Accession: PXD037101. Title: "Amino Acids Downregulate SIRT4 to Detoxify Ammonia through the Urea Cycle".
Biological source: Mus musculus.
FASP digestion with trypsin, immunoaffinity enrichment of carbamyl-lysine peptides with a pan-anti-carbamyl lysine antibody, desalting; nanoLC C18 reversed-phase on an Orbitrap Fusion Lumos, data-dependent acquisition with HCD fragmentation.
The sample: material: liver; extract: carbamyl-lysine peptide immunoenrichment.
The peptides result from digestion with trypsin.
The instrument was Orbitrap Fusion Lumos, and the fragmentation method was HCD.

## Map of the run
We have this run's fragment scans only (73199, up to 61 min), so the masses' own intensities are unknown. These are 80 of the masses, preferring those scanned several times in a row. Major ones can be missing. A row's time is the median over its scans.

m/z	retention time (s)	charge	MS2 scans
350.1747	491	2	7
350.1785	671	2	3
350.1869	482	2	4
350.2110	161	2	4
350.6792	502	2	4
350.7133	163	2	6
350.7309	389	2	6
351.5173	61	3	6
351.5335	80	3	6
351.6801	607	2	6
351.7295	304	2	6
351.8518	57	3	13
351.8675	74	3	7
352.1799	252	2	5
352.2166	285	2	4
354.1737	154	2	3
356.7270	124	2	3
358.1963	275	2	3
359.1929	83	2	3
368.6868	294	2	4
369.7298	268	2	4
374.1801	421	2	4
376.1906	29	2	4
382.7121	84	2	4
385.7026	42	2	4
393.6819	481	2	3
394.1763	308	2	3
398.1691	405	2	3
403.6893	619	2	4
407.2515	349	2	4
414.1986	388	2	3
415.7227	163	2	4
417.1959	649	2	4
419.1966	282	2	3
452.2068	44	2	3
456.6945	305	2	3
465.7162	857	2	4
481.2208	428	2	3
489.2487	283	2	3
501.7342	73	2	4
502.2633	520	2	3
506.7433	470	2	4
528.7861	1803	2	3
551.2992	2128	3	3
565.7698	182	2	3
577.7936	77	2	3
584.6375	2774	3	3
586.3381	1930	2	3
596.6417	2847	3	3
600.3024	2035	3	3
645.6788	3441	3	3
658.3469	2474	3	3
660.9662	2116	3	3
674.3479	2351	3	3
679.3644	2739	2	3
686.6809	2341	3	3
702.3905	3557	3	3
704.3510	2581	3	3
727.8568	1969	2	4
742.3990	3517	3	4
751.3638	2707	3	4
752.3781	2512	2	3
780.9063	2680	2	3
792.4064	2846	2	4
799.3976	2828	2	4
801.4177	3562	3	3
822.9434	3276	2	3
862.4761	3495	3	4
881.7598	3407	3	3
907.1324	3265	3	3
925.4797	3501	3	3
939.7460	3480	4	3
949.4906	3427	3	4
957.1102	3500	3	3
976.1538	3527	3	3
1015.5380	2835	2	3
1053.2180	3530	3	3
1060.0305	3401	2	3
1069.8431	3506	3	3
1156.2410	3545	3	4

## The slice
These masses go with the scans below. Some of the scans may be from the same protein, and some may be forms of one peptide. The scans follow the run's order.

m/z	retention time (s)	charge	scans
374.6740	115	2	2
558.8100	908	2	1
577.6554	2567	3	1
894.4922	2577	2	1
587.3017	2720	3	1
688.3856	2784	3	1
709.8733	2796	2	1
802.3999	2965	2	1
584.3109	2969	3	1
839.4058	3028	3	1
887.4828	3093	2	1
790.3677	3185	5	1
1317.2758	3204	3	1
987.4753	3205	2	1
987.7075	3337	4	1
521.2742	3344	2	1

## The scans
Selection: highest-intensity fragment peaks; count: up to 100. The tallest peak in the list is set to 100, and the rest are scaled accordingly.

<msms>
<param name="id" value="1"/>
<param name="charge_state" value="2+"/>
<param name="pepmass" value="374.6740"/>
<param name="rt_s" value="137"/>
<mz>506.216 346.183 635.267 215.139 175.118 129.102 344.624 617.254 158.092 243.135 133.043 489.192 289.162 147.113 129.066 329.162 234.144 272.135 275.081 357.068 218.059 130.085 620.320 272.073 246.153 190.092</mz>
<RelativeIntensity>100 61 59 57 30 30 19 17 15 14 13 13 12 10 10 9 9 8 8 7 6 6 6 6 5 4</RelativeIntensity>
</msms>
Sequence: LEC[Carbamidomethyl]GGGR, probability 99%
Protein: Aldehyde dehydrogenase 1A1 (Aldh1a1, P24549) (or a close relative)
Fragment matches: 506.22 is y(5) | 346.18 is y(4) | 635.27 is y(6) | 215.14 is a(2) | 175.12 is y(1) | 617.25 is y(6)-H2O | 158.09 is y(1)-NH3 | 243.14 is b(2) | 133.04 is C(cam) immonium | 489.19 is y(5)-NH3 | 289.16 is y(3) | 329.16 is y(4)-NH3 | 272.14 is y(3)-NH3 | 275.08 is internal-C[Carbamidomethyl]GG | 218.06 is internal-C[Carbamidomethyl]G

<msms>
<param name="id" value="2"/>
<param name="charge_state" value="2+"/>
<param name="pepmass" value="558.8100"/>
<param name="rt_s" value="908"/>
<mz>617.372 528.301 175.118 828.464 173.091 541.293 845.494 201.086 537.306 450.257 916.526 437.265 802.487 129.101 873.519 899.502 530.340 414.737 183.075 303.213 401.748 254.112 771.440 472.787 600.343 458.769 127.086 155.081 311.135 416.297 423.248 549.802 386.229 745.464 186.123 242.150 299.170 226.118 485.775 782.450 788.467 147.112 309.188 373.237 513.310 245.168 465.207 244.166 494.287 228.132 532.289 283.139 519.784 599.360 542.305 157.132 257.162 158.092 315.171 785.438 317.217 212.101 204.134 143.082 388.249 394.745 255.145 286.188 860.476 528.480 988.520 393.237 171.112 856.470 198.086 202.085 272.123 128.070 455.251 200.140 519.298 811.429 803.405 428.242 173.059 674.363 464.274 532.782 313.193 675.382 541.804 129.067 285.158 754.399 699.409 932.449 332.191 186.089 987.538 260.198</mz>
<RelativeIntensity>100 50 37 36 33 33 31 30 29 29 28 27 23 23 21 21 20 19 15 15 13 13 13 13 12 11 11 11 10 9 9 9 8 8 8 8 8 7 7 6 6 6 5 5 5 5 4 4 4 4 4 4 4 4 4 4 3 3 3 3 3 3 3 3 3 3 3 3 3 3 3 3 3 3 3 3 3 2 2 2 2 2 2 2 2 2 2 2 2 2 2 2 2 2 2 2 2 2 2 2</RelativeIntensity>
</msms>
Sequence: EAAGK[Carbamyl]SNLKR, probability 90%
Protein: Aldehyde dehydrogenase 1A1 (Aldh1a1, P24549) (or a close relative)
Fragment matches: 617.37 is y(5) | 175.12 is y(1) | 828.46 is y(7)-NH3 | 173.09 is a(2) | 845.49 is y(7) | 201.09 is b(2) | 450.26 is y(8)-NH3²⁺ | 916.53 is y(8) | 899.50 is y(8)-NH3 | 530.34 is y(4) | 414.74 is y(7)-NH3²⁺ | 183.08 is b(2)-H2O | 303.21 is y(2) | 254.11 is b(3)-H2O | 771.44 is y(6)-NH3 | 600.34 is y(5)-NH3 | 458.77 is y(8)²⁺ | 311.14 is b(4)-H2O | 416.30 is y(3) | 423.25 is y(7)²⁺ | 549.80 is parent-H2O²⁺ | 386.23 is y(6)-NH3²⁺ | 485.78 is y(9)-NH3²⁺ | 788.47 is y(6) | 309.19 is y(5)²⁺ | 513.31 is y(4)-NH3 | 494.29 is y(9)²⁺ | 228.13 is internal-NL | 599.36 is y(5)-H2O | 158.09 is y(1)-NH3 | 143.08 is internal-AA | 394.75 is y(6)²⁺ | 286.19 is y(2)-NH3 | 272.12 is b(3) | 200.14 is internal-NL-CO

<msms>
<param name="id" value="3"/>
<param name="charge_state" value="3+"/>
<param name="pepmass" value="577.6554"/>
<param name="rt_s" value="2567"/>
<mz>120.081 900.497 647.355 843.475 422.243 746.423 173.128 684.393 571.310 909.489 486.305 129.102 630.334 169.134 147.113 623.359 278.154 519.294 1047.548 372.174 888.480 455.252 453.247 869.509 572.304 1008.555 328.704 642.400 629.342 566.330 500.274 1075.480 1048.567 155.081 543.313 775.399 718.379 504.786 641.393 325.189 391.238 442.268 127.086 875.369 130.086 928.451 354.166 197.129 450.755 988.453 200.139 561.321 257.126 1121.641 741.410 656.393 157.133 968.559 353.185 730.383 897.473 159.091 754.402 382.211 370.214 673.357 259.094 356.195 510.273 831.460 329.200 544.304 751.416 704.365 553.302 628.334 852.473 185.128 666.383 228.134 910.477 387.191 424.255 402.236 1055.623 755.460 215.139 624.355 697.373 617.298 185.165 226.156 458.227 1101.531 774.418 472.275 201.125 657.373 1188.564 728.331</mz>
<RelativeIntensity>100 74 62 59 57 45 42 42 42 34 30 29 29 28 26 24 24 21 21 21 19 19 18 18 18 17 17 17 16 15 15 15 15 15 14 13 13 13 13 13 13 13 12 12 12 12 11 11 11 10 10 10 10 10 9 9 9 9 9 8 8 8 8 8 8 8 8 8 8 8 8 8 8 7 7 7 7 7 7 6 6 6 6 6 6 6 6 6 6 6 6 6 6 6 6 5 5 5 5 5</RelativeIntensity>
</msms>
Sequence: IAKEEIFGPVQQIMK, probability 99%
Protein: Aldehyde dehydrogenase 1A1 (Aldh1a1, P24549) (or a close relative)
Fragment matches: 120.08 is F immonium | 900.50 is y(8) | 647.36 is y(5) | 843.48 is y(7) | 422.24 is y(7)²⁺ | 746.42 is y(6) | 684.39 is b(6) | 571.31 is b(5) | 129.10 is y(1)-H2O | 630.33 is y(5)-NH3 | 169.13 is internal-PV-CO | 147.11 is y(1) | 278.15 is y(2) | 519.29 is y(4) | 372.17 is internal-EEI | 888.48 is b(8) | 453.25 is internal-PVQQ | 566.33 is internal-PVQQI | 500.27 is internal-KEEI | 155.08 is internal-GP | 543.31 is a(5) | 325.19 is internal-PVQ | 391.24 is y(3) | 442.27 is b(4) | 127.09 is internal-GP-CO | 130.09 is y(1)-NH3 | 354.17 is internal-EEI-H2O | 197.13 is internal-PV | 450.76 is y(8)²⁺ | 200.14 is internal-AK | 257.13 is internal-QQ | 656.39 is a(6) | 157.13 is a(2) | 382.21 is internal-GPVQ | 259.09 is internal-EE | 356.20 is internal-VQQ | 831.46 is b(7) | 553.30 is b(5)-H2O | 185.13 is b(2) | 666.38 is b(6)-H2O | 228.13 is internal-VQ | 424.26 is b(4)-H2O | 697.37 is internal-PVQQIM | 458.23 is internal-AKEE

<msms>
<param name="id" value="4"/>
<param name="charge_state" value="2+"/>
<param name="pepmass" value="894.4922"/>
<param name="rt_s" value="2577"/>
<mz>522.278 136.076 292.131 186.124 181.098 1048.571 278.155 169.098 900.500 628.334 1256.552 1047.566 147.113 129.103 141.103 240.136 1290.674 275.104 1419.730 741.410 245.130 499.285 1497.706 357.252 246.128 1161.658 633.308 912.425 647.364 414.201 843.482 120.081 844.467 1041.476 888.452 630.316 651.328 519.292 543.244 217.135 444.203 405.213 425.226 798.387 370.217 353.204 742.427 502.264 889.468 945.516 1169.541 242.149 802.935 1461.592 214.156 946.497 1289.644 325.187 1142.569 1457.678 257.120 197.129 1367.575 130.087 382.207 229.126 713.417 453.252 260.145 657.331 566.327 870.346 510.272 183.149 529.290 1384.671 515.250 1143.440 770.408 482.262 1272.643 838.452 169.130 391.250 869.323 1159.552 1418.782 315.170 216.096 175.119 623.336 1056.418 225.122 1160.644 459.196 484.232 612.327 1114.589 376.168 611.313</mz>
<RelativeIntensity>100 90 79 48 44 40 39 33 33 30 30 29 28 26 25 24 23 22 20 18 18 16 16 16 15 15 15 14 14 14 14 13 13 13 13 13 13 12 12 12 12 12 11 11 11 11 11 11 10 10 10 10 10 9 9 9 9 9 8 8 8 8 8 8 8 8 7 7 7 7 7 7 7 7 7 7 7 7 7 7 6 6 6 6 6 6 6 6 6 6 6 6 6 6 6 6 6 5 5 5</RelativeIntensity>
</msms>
Sequence: [Carbamidomethyl]-IAKEEIFGPVQQIMK, probability 45%; alternatively IAK[Carbamidomethyl]EEIFGPVQQIMK, probability 25%
Protein: Aldehyde dehydrogenase 1A1 (Aldh1a1, P24549) (or a close relative), if the peptide is right
Fragment matches (first sequence): 278.16 is y(2) | 900.50 is y(8) | 628.33 is b(5) | 1047.57 is y(9) | 147.11 is y(1) | 129.10 is y(1)-H2O | 741.41 is b(6) | 499.29 is b(4) | 647.36 is y(5) | 843.48 is y(7) | 120.08 is F immonium | 630.32 is y(5)-NH3 | 519.29 is y(4) | 502.26 is y(4)-NH3 | 945.52 is b(8) | 242.15 is b(2) | 214.16 is a(2) | 325.19 is internal-PVQ | 130.09 is y(1)-NH3 | 382.21 is internal-GPVQ | 713.42 is a(6) | 260.15 is y(2)-H2O | 566.33 is internal-PVQQI | 482.26 is b(4)-NH3 | 1272.64 is y(11)-NH3 | 1160.64 is y(10) | 611.31 is b(5)-NH3

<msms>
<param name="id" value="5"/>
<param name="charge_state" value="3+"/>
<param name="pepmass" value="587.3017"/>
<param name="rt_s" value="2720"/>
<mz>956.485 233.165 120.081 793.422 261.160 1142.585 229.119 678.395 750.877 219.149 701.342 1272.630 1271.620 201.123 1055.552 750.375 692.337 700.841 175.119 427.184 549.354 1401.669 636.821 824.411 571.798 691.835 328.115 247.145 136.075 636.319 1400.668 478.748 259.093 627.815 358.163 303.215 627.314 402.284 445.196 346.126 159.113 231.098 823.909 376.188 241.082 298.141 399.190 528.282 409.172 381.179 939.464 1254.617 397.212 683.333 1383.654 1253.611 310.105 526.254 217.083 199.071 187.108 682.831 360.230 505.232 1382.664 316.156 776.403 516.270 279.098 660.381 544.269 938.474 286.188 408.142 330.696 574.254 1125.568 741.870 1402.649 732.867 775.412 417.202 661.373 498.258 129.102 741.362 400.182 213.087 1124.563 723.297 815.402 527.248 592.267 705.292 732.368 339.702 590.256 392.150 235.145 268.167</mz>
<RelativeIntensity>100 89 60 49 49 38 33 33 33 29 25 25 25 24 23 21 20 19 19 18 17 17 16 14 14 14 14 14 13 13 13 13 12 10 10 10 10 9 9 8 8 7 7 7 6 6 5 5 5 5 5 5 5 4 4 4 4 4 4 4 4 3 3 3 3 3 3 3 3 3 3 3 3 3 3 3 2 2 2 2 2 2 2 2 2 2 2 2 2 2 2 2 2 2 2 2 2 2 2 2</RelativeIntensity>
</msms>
Sequence: IFVEESVYDEFVKR, probability 99%
Protein: Aldehyde dehydrogenase 1A1 (Aldh1a1, P24549)
Fragment matches: 956.49 is y(7) | 233.17 is a(2) | 120.08 is F immonium | 793.42 is y(6) | 261.16 is b(2) | 1142.59 is y(9) | 229.12 is internal-VE | 678.40 is y(5) | 750.88 is y(12)²⁺ iso1 | 219.15 is internal-FV-CO | 701.34 is y(11)²⁺ iso1 | 1272.63 is y(10) iso1 | 1271.62 is y(10) | 201.12 is internal-VE-CO | 1055.55 is y(8) | 750.38 is y(12)²⁺ | 692.34 is y(11)-H2O²⁺ iso1 | 700.84 is y(11)²⁺ | 175.12 is y(1) | 549.35 is y(4) | 1401.67 is y(11) iso1 | 636.82 is y(10)²⁺ iso1 | 571.80 is y(9)²⁺ | 691.84 is y(11)-H2O²⁺ | 328.12 is internal-EES-H2O | 247.15 is internal-FV | 136.08 is Y immonium | 636.32 is y(10)²⁺ | 1400.67 is y(11) | 478.75 is y(7)²⁺ | 259.09 is internal-EE | 627.82 is y(10)-H2O²⁺ iso1 | 358.16 is internal-VEE | 303.22 is y(2) | 627.31 is y(10)-H2O²⁺ | 402.28 is y(3) | 445.20 is internal-VEES | 346.13 is internal-EES | 159.11 is internal-SV-CO | 231.10 is internal-EE-CO | 823.91 is y(13)²⁺ | 376.19 is internal-FVE | 241.08 is internal-EE-H2O | 528.28 is y(8)²⁺ | 939.46 is y(7)-NH3 | 1254.62 is y(10)-NH3 | 397.21 is y(6)²⁺ | 1383.65 is y(11)-NH3 | 1253.61 is y(10)-H2O | 217.08 is internal-ES | 199.07 is internal-ES-H2O | 187.11 is internal-SV | 360.23 is b(3) | 505.23 is internal-FVEE | 1382.66 is y(11)-H2O | 776.40 is y(6)-NH3 | 279.10 is internal-YD | 660.38 is y(5)-H2O | 938.47 is y(7)-H2O | 286.19 is y(2)-NH3 | 408.14 is internal-YDE | 330.70 is y(5)-H2O²⁺ | 1125.57 is y(9)-NH3 | 741.87 is y(12)-NH3²⁺ | 775.41 is y(6)-H2O | 661.37 is y(5)-NH3 | 741.36 is y(12)-H2O²⁺ | 815.40 is y(13)-NH3²⁺ | 339.70 is y(5)²⁺

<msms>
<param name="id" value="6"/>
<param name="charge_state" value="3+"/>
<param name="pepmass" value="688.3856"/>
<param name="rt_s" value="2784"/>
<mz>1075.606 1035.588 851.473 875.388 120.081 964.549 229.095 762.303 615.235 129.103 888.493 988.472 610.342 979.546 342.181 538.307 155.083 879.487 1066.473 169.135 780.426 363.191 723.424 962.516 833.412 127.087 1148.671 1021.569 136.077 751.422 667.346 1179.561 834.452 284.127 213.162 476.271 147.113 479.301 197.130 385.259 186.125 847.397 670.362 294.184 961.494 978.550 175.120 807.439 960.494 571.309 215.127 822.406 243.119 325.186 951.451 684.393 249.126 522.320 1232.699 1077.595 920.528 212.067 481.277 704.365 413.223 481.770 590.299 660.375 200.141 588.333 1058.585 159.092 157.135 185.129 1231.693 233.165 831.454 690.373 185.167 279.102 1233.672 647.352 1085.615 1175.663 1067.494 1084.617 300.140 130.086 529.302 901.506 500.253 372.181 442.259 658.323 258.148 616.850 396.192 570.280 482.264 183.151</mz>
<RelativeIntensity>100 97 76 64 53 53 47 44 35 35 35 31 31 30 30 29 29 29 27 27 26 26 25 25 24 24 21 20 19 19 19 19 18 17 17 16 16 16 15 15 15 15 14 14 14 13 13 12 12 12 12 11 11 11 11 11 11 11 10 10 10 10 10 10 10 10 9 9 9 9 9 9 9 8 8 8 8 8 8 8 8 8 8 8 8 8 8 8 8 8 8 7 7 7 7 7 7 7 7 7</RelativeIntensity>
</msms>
Relative to scan 3, this peptide measures about 332.19 Da heavier. Shared peaks include that scan's b(2), b(4), b(5), b(6), b(7), b(8) and y(1). Moved by the same mass: scan 3's y(2) to 610.34 (y(4) here), y(3) to 723.42 (y(5) here), y(4) to 851.47 (y(6) here), y(5) to 979.55 (y(7) here), y(7) to 1175.66 (y(9) here).
Sequence: IAKEEIFGPVQQIMK[Carbamidomethyl]FK, probability 90%
Protein: Aldehyde dehydrogenase 1A1 (Aldh1a1, P24549) (or a close relative)
Fragment matches: 851.47 is y(6) | 120.08 is F immonium | 129.10 is y(1)-H2O | 888.49 is b(8) | 610.34 is y(4) | 979.55 is y(7) | 723.42 is y(5) | 962.52 is y(7)-NH3 | 834.45 is y(6)-NH3 | 147.11 is y(1) | 479.30 is y(3) | 294.18 is y(2) | 571.31 is b(5) | 325.19 is internal-PVQ | 684.39 is b(6) | 1232.70 is y(10) | 481.77 is y(7)-NH3²⁺ | 588.33 is y(9)²⁺ | 157.14 is a(2) | 185.13 is b(2) | 831.45 is b(7) | 690.37 is y(11)²⁺ | 1085.62 is b(10) iso1 | 1175.66 is y(9) | 1084.62 is b(10) | 130.09 is y(1)-NH3 | 442.26 is b(4) | 616.85 is y(10)²⁺

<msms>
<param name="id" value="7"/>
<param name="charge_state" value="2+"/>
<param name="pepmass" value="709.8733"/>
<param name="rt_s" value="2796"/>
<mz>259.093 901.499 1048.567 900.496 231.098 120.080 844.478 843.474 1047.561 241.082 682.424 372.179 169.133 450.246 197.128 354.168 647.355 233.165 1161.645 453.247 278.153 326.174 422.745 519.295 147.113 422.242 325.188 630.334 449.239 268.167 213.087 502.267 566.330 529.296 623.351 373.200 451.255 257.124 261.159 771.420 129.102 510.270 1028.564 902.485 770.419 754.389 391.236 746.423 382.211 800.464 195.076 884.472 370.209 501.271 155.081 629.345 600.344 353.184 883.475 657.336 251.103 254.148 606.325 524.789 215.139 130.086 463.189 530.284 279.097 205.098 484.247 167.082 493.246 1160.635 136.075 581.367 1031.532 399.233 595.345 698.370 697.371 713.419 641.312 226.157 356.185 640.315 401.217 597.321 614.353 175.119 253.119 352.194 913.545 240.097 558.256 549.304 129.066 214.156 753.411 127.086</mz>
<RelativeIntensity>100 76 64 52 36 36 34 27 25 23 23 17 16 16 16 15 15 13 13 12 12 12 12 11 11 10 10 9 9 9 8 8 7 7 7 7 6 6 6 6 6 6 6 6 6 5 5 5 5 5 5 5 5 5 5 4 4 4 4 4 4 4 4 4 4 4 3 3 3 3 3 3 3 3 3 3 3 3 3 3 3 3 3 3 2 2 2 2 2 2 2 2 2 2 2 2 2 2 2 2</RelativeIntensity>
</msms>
Compared with scan 3, this peptide measures about 312.21 Da lighter. The peaks in common include scan 3's y(2), y(3), y(4), y(5), y(6), y(7), y(7)²⁺ and y(8). Moved by the same mass: that scan's b(5) to 259.09 (b(2) here), b(6) to 372.18 (b(3) here).
Sequence: EEIFGPVQQIMK, probability 99%
Protein: Aldehyde dehydrogenase 1A1 (Aldh1a1, P24549) (or a close relative)
Fragment matches: 259.09 is b(2) | 900.50 is y(8) | 231.10 is a(2) | 120.08 is F immonium | 843.47 is y(7) | 1047.56 is y(9) | 241.08 is b(2)-H2O | 372.18 is b(3) | 169.13 is internal-PV-CO | 197.13 is internal-PV | 354.17 is b(3)-H2O | 647.36 is y(5) | 233.17 is internal-IF-CO | 453.25 is internal-PVQQ | 278.15 is y(2) | 519.30 is y(4) | 147.11 is y(1) | 422.24 is y(7)²⁺ | 325.19 is internal-PVQ | 502.27 is y(4)-NH3 | 566.33 is internal-PVQQI | 257.12 is internal-QQ | 261.16 is internal-IF | 129.10 is y(1)-H2O | 391.24 is y(3) | 746.42 is y(6) | 382.21 is internal-GPVQ | 370.21 is internal-QQI | 155.08 is internal-GP | 883.48 is y(8)-NH3 | 254.15 is internal-GPV | 130.09 is y(1)-NH3 | 205.10 is internal-FG | 697.37 is internal-PVQQIM | 401.22 is internal-FGPV | 558.26 is b(5)-H2O | 127.09 is internal-GP-CO

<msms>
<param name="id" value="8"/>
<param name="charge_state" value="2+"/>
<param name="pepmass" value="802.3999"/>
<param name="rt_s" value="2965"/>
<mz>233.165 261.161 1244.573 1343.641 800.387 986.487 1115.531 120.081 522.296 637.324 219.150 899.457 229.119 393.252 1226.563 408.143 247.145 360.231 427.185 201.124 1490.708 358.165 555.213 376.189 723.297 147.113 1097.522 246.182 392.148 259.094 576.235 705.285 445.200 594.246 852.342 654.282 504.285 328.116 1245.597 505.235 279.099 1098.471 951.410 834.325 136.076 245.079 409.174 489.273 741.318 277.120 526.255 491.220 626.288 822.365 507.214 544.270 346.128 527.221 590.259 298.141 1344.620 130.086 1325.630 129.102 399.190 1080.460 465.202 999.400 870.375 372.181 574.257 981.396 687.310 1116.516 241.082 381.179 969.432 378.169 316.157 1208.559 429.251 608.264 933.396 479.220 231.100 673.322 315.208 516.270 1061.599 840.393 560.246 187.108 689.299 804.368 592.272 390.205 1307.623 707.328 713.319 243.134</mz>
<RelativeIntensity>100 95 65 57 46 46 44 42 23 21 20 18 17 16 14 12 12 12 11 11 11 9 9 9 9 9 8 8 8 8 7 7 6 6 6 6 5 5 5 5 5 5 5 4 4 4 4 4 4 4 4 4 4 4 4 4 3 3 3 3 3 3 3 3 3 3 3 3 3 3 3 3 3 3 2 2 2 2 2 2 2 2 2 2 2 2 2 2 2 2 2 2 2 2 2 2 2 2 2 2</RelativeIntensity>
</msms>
Compared with scan 5, the neutral mass is about 156.10 Da lighter. Shared peaks include scan 5's b(2) and b(3). Shifted by that mass: that scan's y(2) to 147.11 (y(1) here), y(3) to 246.18 (y(2) here), y(4) to 393.25 (y(3) here), y(5) to 522.30 (y(4) here), y(6) to 637.32 (y(5) here).
Sequence: IFVEESVYDEFVK, probability 99%
Protein: Aldehyde dehydrogenase 1A1 (Aldh1a1, P24549)
Fragment matches: 233.17 is a(2) | 261.16 is b(2) | 1244.57 is y(10) | 1343.64 is y(11) | 800.39 is y(6) | 986.49 is y(8) | 1115.53 is y(9) | 120.08 is F immonium | 522.30 is y(4) | 637.32 is y(5) | 219.15 is internal-FV-CO | 899.46 is y(7) | 229.12 is internal-VE | 393.25 is y(3) | 1226.56 is y(10)-H2O | 408.14 is internal-YDE | 247.15 is internal-FV | 360.23 is b(3) | 201.12 is internal-VE-CO | 1490.71 is y(12) | 358.17 is internal-VEE | 555.21 is internal-YDEF | 376.19 is internal-FVE | 147.11 is y(1) | 1097.52 is y(9)-H2O | 246.18 is y(2) | 392.15 is internal-DEF | 259.09 is internal-EE | 504.29 is y(4)-H2O | 328.12 is internal-EES-H2O | 505.24 is internal-FVEE | 279.10 is internal-YD | 136.08 is Y immonium | 245.08 is internal-DE | 489.27 is b(4) | 277.12 is internal-EF | 507.21 is internal-VYDE | 346.13 is internal-EES | 130.09 is y(1)-NH3 | 1325.63 is y(11)-H2O | 129.10 is y(1)-H2O | 465.20 is internal-SVYD | 241.08 is internal-EE-H2O | 378.17 is internal-VYD | 231.10 is internal-EE-CO | 187.11 is internal-SV

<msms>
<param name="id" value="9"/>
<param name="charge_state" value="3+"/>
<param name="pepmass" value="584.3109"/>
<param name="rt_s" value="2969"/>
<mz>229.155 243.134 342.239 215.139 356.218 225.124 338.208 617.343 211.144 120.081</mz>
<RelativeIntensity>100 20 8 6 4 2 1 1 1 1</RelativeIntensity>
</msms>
Sequence: unidentified

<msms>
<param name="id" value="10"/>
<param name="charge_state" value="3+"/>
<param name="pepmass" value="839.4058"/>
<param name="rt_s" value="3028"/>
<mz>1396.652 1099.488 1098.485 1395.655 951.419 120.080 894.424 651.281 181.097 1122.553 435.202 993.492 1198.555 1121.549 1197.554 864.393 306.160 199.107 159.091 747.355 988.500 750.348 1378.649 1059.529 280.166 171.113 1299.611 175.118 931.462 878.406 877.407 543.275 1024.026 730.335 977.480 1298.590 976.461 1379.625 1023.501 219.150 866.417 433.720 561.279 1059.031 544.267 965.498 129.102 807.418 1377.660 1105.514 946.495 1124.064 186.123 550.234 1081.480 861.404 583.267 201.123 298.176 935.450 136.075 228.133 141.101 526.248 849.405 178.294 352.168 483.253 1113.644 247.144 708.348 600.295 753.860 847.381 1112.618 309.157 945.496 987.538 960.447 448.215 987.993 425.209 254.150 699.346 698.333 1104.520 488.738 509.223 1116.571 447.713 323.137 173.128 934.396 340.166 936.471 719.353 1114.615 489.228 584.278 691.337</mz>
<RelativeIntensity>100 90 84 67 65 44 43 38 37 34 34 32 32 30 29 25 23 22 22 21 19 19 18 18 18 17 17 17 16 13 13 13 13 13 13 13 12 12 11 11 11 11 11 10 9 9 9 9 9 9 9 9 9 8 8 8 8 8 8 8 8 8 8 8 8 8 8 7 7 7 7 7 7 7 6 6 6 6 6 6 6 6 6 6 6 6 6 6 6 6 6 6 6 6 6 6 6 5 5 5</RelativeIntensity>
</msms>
Sequence: WGNK[Carbamidomethyl]GFFVQPTVFSNVTDEMR, probability 55%; alternatively [Carbamidomethyl]-WGNKGFFVQPTVFSNVTDEMR, probability 15%
Protein: Aldehyde dehydrogenase 1A1 (Aldh1a1, P24549) (or a close relative), if the peptide is right
Fragment matches (first sequence): 1396.65 is y(12) iso1 | 1099.49 is y(9) iso1 | 1098.49 is y(9) | 1395.66 is y(12) | 951.42 is y(8) | 120.08 is F immonium | 894.42 is b(7) | 651.28 is y(5) | 181.10 is internal-PT-H2O | 1122.55 is b(9) iso1 | 435.20 is y(3) | 993.49 is b(8) | 1198.56 is y(10) iso1 | 1121.55 is b(9) | 1197.55 is y(10) | 864.39 is y(7) | 306.16 is y(2) | 199.11 is internal-PT | 159.09 is W immonium | 747.36 is b(6) | 750.35 is y(6) | 280.17 is internal-PTV-H2O | 171.11 is internal-PT-CO | 175.12 is y(1) | 878.41 is b(7)-NH3 iso1 | 877.41 is b(7)-NH3 | 730.34 is b(6)-NH3 | 1298.59 is y(11) | 976.46 is b(8)-NH3 | 219.15 is internal-FV-CO | 561.28 is b(9)²⁺ | 965.50 is a(8) | 1377.66 is y(12)-H2O | 550.23 is y(4) | 583.27 is b(5)-NH3 | 201.12 is internal-TV | 298.18 is internal-PTV | 228.13 is internal-VQ | 247.14 is internal-FV | 600.30 is b(5) | 448.22 is internal-VFSN | 698.33 is y(12)²⁺ | 1104.52 is b(9)-NH3 | 488.74 is b(8)-NH3²⁺ | 447.71 is b(7)²⁺ | 173.13 is internal-TV-CO | 934.40 is y(8)-NH3

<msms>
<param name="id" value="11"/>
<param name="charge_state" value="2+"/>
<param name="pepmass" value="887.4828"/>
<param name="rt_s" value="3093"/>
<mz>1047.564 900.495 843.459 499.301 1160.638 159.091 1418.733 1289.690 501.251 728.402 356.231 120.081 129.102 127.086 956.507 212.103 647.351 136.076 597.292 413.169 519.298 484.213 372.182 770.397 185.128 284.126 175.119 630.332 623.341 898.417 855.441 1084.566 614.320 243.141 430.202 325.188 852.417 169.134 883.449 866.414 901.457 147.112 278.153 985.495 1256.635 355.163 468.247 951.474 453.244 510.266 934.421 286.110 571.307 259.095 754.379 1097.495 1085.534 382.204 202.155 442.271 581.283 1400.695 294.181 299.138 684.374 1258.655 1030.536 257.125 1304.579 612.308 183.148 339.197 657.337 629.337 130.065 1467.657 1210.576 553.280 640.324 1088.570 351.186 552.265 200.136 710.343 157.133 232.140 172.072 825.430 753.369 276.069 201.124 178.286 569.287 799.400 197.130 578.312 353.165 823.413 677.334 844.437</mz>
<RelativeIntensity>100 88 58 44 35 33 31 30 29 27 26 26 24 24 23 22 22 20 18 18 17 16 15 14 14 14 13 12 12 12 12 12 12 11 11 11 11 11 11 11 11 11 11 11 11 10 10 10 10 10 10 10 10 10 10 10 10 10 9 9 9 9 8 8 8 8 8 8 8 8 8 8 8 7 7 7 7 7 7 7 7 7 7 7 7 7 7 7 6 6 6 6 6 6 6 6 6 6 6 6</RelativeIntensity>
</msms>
Relative to scan 3, the neutral mass is about 43.01 Da heavier. The peaks in common include that scan's b(2), y(1), y(2), y(4), y(5), y(7) and y(8). Shifted by that mass: that scan's b(5) to 614.32.
Sequence: IAK[Carbamyl]EEIFGPVQQIMK, probability 90%
Protein: Aldehyde dehydrogenase 1A1 (Aldh1a1, P24549) (or a close relative)
Fragment matches: 1047.56 is y(9) | 900.50 is y(8) | 843.46 is y(7) | 1160.64 is y(10) | 1418.73 is y(12) | 1289.69 is y(11) | 501.25 is internal-QQIM | 356.23 is b(3) | 120.08 is F immonium | 129.10 is y(1)-H2O | 647.35 is y(5) | 597.29 is b(5)-NH3 | 519.30 is y(4) | 185.13 is b(2) | 630.33 is y(5)-NH3 | 614.32 is b(5) | 325.19 is internal-PVQ | 147.11 is y(1) | 278.15 is y(2) | 468.25 is b(4)-NH3 | 453.24 is internal-PVQQ | 1030.54 is y(9)-NH3 | 339.20 is b(3)-NH3 | 157.13 is a(2)

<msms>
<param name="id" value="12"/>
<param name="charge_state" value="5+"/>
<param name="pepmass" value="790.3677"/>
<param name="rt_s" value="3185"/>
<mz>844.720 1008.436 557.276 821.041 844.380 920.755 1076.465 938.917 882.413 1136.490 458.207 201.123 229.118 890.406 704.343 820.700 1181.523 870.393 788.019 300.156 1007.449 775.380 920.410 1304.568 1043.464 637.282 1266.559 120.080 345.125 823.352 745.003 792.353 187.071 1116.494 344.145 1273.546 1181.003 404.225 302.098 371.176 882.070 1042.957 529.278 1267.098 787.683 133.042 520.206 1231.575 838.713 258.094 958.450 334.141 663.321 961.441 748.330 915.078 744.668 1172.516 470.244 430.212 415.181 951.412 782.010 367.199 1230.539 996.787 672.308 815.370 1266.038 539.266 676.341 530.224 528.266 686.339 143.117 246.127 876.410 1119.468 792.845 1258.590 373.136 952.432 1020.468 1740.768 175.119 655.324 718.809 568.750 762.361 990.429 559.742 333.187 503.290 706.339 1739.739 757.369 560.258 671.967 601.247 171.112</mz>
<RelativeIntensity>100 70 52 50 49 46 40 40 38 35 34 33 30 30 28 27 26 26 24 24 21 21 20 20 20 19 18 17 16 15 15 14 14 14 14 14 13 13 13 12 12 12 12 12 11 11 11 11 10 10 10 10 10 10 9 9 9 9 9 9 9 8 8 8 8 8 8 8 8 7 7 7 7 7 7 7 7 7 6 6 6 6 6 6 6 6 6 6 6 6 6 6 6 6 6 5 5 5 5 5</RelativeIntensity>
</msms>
Sequence: SPC[Carbamidomethyl]IVFADADLDIAVEFAHHGVFYHQGQC[Carbamidomethyl]C[Carbamidomethyl]VAASR, probability 99%
Protein: Aldehyde dehydrogenase 1A1 (Aldh1a1, P24549)
Fragment matches: 844.72 is y(22)³⁺ iso1 | 1008.44 is y(9) | 557.28 is b(5) | 821.04 is y(21)³⁺ iso1 | 844.38 is y(22)³⁺ | 1076.47 is b(10) | 938.92 is y(16)²⁺ | 1136.49 is y(10) | 458.21 is b(4) | 201.12 is internal-DL-CO | 229.12 is internal-DL | 890.41 is b(8) | 704.34 is b(6) | 820.70 is y(21)³⁺ | 870.39 is y(15)²⁺ | 788.02 is y(20)³⁺ iso1 | 300.16 is internal-ADL | 1007.45 is y(17)²⁺ | 775.38 is b(7) | 920.41 is y(24)³⁺ | 1304.57 is b(12) | 1043.46 is y(18)²⁺ iso1 | 637.28 is y(11)²⁺ | 120.08 is F immonium | 345.13 is b(3) | 823.35 is y(7) | 745.00 is y(19)³⁺ iso1 | 792.35 is y(13)²⁺ | 187.07 is internal-AD | 1116.49 is y(19)²⁺ | 344.15 is internal-DLD | 1273.55 is y(11) | 1181.00 is y(20)²⁺ | 404.23 is y(4) | 302.10 is internal-DAD | 371.18 is internal-PC[Carbamidomethyl]I | 882.07 is y(23)³⁺ | 1042.96 is y(18)²⁺ | 529.28 is a(5) | 787.68 is y(20)³⁺ | 133.04 is C(cam) immonium | 334.14 is internal-FAD | 663.32 is y(6) | 961.44 is b(9) | 744.67 is y(19)³⁺ | 1172.52 is y(20)-NH3²⁺ | 470.24 is internal-PC[Carbamidomethyl]IV | 430.21 is a(4) | 415.18 is internal-DADL | 951.41 is y(8) | 1230.54 is y(21)²⁺ | 672.31 is y(17)³⁺ iso1 | 539.27 is b(5)-H2O | 686.34 is b(6)-H2O | 143.12 is internal-AV-CO | 1119.47 is y(10)-NH3 | 1258.59 is b(34)³⁺ | 373.14 is internal-ADAD | 175.12 is y(1) | 718.81 is y(12)²⁺ | 568.75 is y(10)²⁺ | 990.43 is y(9)-H2O | 559.74 is y(10)-H2O²⁺ | 333.19 is y(3) | 503.29 is y(5) | 757.37 is b(7)-H2O | 671.97 is y(17)³⁺ | 171.11 is internal-AV

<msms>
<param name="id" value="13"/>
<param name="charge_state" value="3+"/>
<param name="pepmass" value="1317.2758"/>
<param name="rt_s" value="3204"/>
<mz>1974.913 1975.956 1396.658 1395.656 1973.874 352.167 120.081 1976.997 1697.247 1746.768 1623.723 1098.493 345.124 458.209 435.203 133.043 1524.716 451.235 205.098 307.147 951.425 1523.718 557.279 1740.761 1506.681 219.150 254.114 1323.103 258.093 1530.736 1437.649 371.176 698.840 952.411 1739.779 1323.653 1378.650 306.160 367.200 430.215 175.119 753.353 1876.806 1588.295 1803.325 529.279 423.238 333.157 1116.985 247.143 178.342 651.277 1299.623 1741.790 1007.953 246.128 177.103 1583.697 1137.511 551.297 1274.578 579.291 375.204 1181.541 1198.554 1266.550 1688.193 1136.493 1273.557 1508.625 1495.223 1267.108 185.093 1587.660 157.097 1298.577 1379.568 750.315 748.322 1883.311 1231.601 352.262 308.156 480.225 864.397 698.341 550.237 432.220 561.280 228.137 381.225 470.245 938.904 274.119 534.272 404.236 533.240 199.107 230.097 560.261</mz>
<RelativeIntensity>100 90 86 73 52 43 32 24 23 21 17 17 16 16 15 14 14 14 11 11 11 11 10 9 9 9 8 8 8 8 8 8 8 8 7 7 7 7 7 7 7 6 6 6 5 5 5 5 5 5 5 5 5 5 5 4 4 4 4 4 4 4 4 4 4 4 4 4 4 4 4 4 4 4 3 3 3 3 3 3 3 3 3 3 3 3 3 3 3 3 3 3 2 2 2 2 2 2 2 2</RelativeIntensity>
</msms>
Sequence: SPC[Carbamidomethyl]IVFADADLDIAVEFAHHGVFYHQGQC[Carbamidomethyl]C[Carbamidomethyl]VAASR at M+2, probability 60%
Protein: Aldehyde dehydrogenase 1A1 (Aldh1a1, P24549), if the peptide is right
Fragment matches: 120.08 is F immonium | 345.12 is b(3) | 458.21 is b(4) | 133.04 is C(cam) immonium | 951.43 is y(8) | 557.28 is b(5) | 1739.78 is y(15) | 430.22 is a(4) | 175.12 is y(1) | 1876.81 is y(16) | 529.28 is a(5) | 1583.70 is y(13) | 1136.49 is y(10) | 1273.56 is y(11) | 185.09 is b(2) | 157.10 is a(2) | 938.90 is y(16)²⁺

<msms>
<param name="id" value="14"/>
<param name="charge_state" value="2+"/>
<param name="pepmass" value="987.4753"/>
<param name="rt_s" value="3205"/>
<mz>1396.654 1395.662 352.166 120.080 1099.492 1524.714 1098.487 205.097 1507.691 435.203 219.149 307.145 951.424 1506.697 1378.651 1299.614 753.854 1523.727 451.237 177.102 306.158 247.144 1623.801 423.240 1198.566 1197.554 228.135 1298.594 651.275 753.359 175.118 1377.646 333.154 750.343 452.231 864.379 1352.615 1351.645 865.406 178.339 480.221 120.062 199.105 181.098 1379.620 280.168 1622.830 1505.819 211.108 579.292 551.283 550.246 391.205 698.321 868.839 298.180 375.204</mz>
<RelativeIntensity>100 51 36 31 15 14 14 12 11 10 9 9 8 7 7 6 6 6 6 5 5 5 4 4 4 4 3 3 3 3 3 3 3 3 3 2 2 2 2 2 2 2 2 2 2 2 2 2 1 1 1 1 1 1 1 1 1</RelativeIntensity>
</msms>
Sequence: GFFVQPTVFSNVTDEMR, probability 99%
Protein: Aldehyde dehydrogenase 1A1 (Aldh1a1, P24549) (or a close relative)
Fragment matches: 1395.66 is y(12) | 352.17 is b(3) | 120.08 is F immonium | 1099.49 is y(9) iso1 | 1098.49 is y(9) | 205.10 is b(2) | 1507.69 is y(13)-NH3 iso1 | 435.20 is y(3) | 219.15 is internal-FV-CO | 951.42 is y(8) | 1506.70 is y(13)-NH3 | 1378.65 is y(12)-NH3 | 753.85 is y(13)-NH3²⁺ | 1523.73 is y(13) | 451.24 is b(4) | 177.10 is a(2) | 306.16 is y(2) | 247.14 is internal-FV | 423.24 is a(4) | 1198.57 is y(10) iso1 | 1197.55 is y(10) | 228.14 is internal-VQ | 1298.59 is y(11) | 651.28 is y(5) | 753.36 is y(13)-H2O²⁺ | 175.12 is y(1) | 1377.65 is y(12)-H2O | 750.34 is y(6) | 864.38 is y(7) | 199.11 is internal-PT | 181.10 is internal-PT-H2O | 579.29 is b(5) | 698.32 is y(12)²⁺ | 375.20 is internal-FVQ

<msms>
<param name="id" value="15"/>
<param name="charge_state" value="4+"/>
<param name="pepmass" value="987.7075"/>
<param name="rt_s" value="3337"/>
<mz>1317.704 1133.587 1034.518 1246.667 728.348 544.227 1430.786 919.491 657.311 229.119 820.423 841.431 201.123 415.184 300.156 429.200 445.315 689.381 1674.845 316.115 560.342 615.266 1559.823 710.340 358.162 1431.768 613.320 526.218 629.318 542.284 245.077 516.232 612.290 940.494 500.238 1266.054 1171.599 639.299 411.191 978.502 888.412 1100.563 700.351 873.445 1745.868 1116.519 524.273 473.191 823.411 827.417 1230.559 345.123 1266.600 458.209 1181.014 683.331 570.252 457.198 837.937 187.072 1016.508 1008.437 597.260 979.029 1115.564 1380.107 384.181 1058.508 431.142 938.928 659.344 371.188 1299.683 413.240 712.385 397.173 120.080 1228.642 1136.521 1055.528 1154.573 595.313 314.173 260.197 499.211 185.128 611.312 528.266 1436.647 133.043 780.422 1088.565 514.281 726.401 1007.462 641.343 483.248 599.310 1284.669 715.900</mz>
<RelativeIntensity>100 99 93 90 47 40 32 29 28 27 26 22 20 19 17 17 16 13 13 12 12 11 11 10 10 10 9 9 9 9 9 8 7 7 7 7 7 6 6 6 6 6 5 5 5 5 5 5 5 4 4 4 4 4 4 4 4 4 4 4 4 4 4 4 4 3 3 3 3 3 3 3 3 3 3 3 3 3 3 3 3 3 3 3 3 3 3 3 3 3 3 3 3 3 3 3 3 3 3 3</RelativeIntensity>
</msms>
The same neutral mass as scan 12, at another charge, but 3 min later. The peaks in common include that scan's b(3), b(4), y(9), y(16)²⁺, y(17)²⁺, y(19)²⁺, y(20)²⁺ and y(21)²⁺.
Sequence: SPC[Carbamidomethyl]IVFADADLDIAVEFAHHGVFYHQGQC[Carbamidomethyl]C[Carbamidomethyl]VAASR, probability 90%
Protein: Aldehyde dehydrogenase 1A1 (Aldh1a1, P24549)
Fragment matches: 1266.05 is y(22)²⁺ | 1116.52 is y(19)²⁺ | 1230.56 is y(21)²⁺ | 345.12 is b(3) | 458.21 is b(4) | 1181.01 is y(20)²⁺ | 1008.44 is y(9) | 1380.11 is y(24)²⁺ | 938.93 is y(16)²⁺ | 120.08 is F immonium | 1436.65 is y(25)²⁺ | 133.04 is C(cam) immonium | 1007.46 is y(17)²⁺

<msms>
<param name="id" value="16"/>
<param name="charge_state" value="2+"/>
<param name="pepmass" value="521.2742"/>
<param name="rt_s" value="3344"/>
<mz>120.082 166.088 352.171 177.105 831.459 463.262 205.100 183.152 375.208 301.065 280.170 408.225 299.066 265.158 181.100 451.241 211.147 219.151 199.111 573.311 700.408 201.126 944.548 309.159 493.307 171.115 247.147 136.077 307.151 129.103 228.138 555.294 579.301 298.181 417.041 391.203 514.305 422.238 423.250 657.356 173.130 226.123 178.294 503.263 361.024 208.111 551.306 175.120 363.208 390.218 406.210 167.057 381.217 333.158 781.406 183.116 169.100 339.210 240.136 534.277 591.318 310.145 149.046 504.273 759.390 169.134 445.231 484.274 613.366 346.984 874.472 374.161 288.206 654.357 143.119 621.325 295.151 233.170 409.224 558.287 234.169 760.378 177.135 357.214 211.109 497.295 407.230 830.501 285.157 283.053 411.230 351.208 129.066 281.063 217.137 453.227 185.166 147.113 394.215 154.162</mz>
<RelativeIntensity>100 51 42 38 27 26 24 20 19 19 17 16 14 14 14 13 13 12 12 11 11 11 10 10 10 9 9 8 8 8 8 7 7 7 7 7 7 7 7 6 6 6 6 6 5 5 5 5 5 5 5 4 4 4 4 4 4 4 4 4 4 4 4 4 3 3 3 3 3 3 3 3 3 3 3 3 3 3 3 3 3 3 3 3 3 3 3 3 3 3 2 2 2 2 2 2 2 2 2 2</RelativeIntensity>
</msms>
Compared with scan 14, this peptide measures about 932.40 Da lighter. Recurring here: scan 14's b(2), b(3), b(4) and b(5). Moved by the same mass: that scan's y(9) to 166.09 (y(1) here), y(10) to 265.16 (y(2) here), y(12) to 463.26 (y(4) here), y(13) to 591.32 (y(5) here).
Sequence: GFFVQPTVF, probability 99%
Protein: Aldehyde dehydrogenase 1A1 (Aldh1a1, P24549) (or a close relative)
Fragment matches: 120.08 is F immonium | 166.09 is y(1) | 352.17 is b(3) | 177.11 is a(2) | 463.26 is y(4) | 205.10 is b(2) | 375.21 is internal-FVQ | 280.17 is internal-PTV-H2O | 265.16 is y(2) | 451.24 is b(4) | 573.31 is y(5)-H2O | 247.15 is y(2)-H2O | 579.30 is b(5) | 298.18 is internal-PTV | 551.31 is a(5) | 591.32 is y(5) | 759.39 is b(7)-H2O | 760.38 is b(7)-NH3 | 394.22 is internal-FFV

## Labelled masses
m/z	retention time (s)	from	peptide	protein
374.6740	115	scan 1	LEC[Carbamidomethyl]GGGR	Aldh1a1 (or a close relative)
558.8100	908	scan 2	EAAGK[Carbamyl]SNLKR	Aldh1a1 (or a close relative)
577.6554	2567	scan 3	IAKEEIFGPVQQIMK	Aldh1a1 (or a close relative)
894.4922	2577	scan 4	[Carbamidomethyl]-IAKEEIFGPVQQIMK (only a guess)	Aldh1a1 (or a close relative), if the peptide is right
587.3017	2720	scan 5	IFVEESVYDEFVKR	Aldh1a1
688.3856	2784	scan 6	IAKEEIFGPVQQIMK[Carbamidomethyl]FK	Aldh1a1 (or a close relative)
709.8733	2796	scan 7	EEIFGPVQQIMK	Aldh1a1 (or a close relative)
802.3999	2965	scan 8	IFVEESVYDEFVK	Aldh1a1
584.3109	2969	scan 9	unknown	-
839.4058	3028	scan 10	WGNK[Carbamidomethyl]GFFVQPTVFSNVTDEMR (uncertain)	Aldh1a1 (or a close relative), if the peptide is right
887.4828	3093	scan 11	IAK[Carbamyl]EEIFGPVQQIMK	Aldh1a1 (or a close relative)
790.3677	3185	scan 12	SPC[Carbamidomethyl]IVFADADLDIAVEFAHHGVFYHQGQC[Carbamidomethyl]C[Carbamidomethyl]VAASR	Aldh1a1
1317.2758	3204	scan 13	SPC[Carbamidomethyl]IVFADADLDIAVEFAHHGVFYHQGQC[Carbamidomethyl]C[Carbamidomethyl]VAASR at M+2 (uncertain)	Aldh1a1, if the peptide is right
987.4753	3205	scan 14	GFFVQPTVFSNVTDEMR	Aldh1a1 (or a close relative)
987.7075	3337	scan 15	SPC[Carbamidomethyl]IVFADADLDIAVEFAHHGVFYHQGQC[Carbamidomethyl]C[Carbamidomethyl]VAASR	Aldh1a1
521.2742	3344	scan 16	GFFVQPTVF	Aldh1a1 (or a close relative)

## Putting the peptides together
- Scans 1, 2, 3, 5, 6, 7, 8, 11, 12, 14, 15 and 16: 10 peptides of Aldehyde dehydrogenase 1A1 (Aldh1a1, P24549). These scans cover residues 256-265, 274-322, 368-374 and 379-412 of its 501 residues. 7 of the peptides could also come from a close relative. Scans 4, 10 and 13 may belong here too.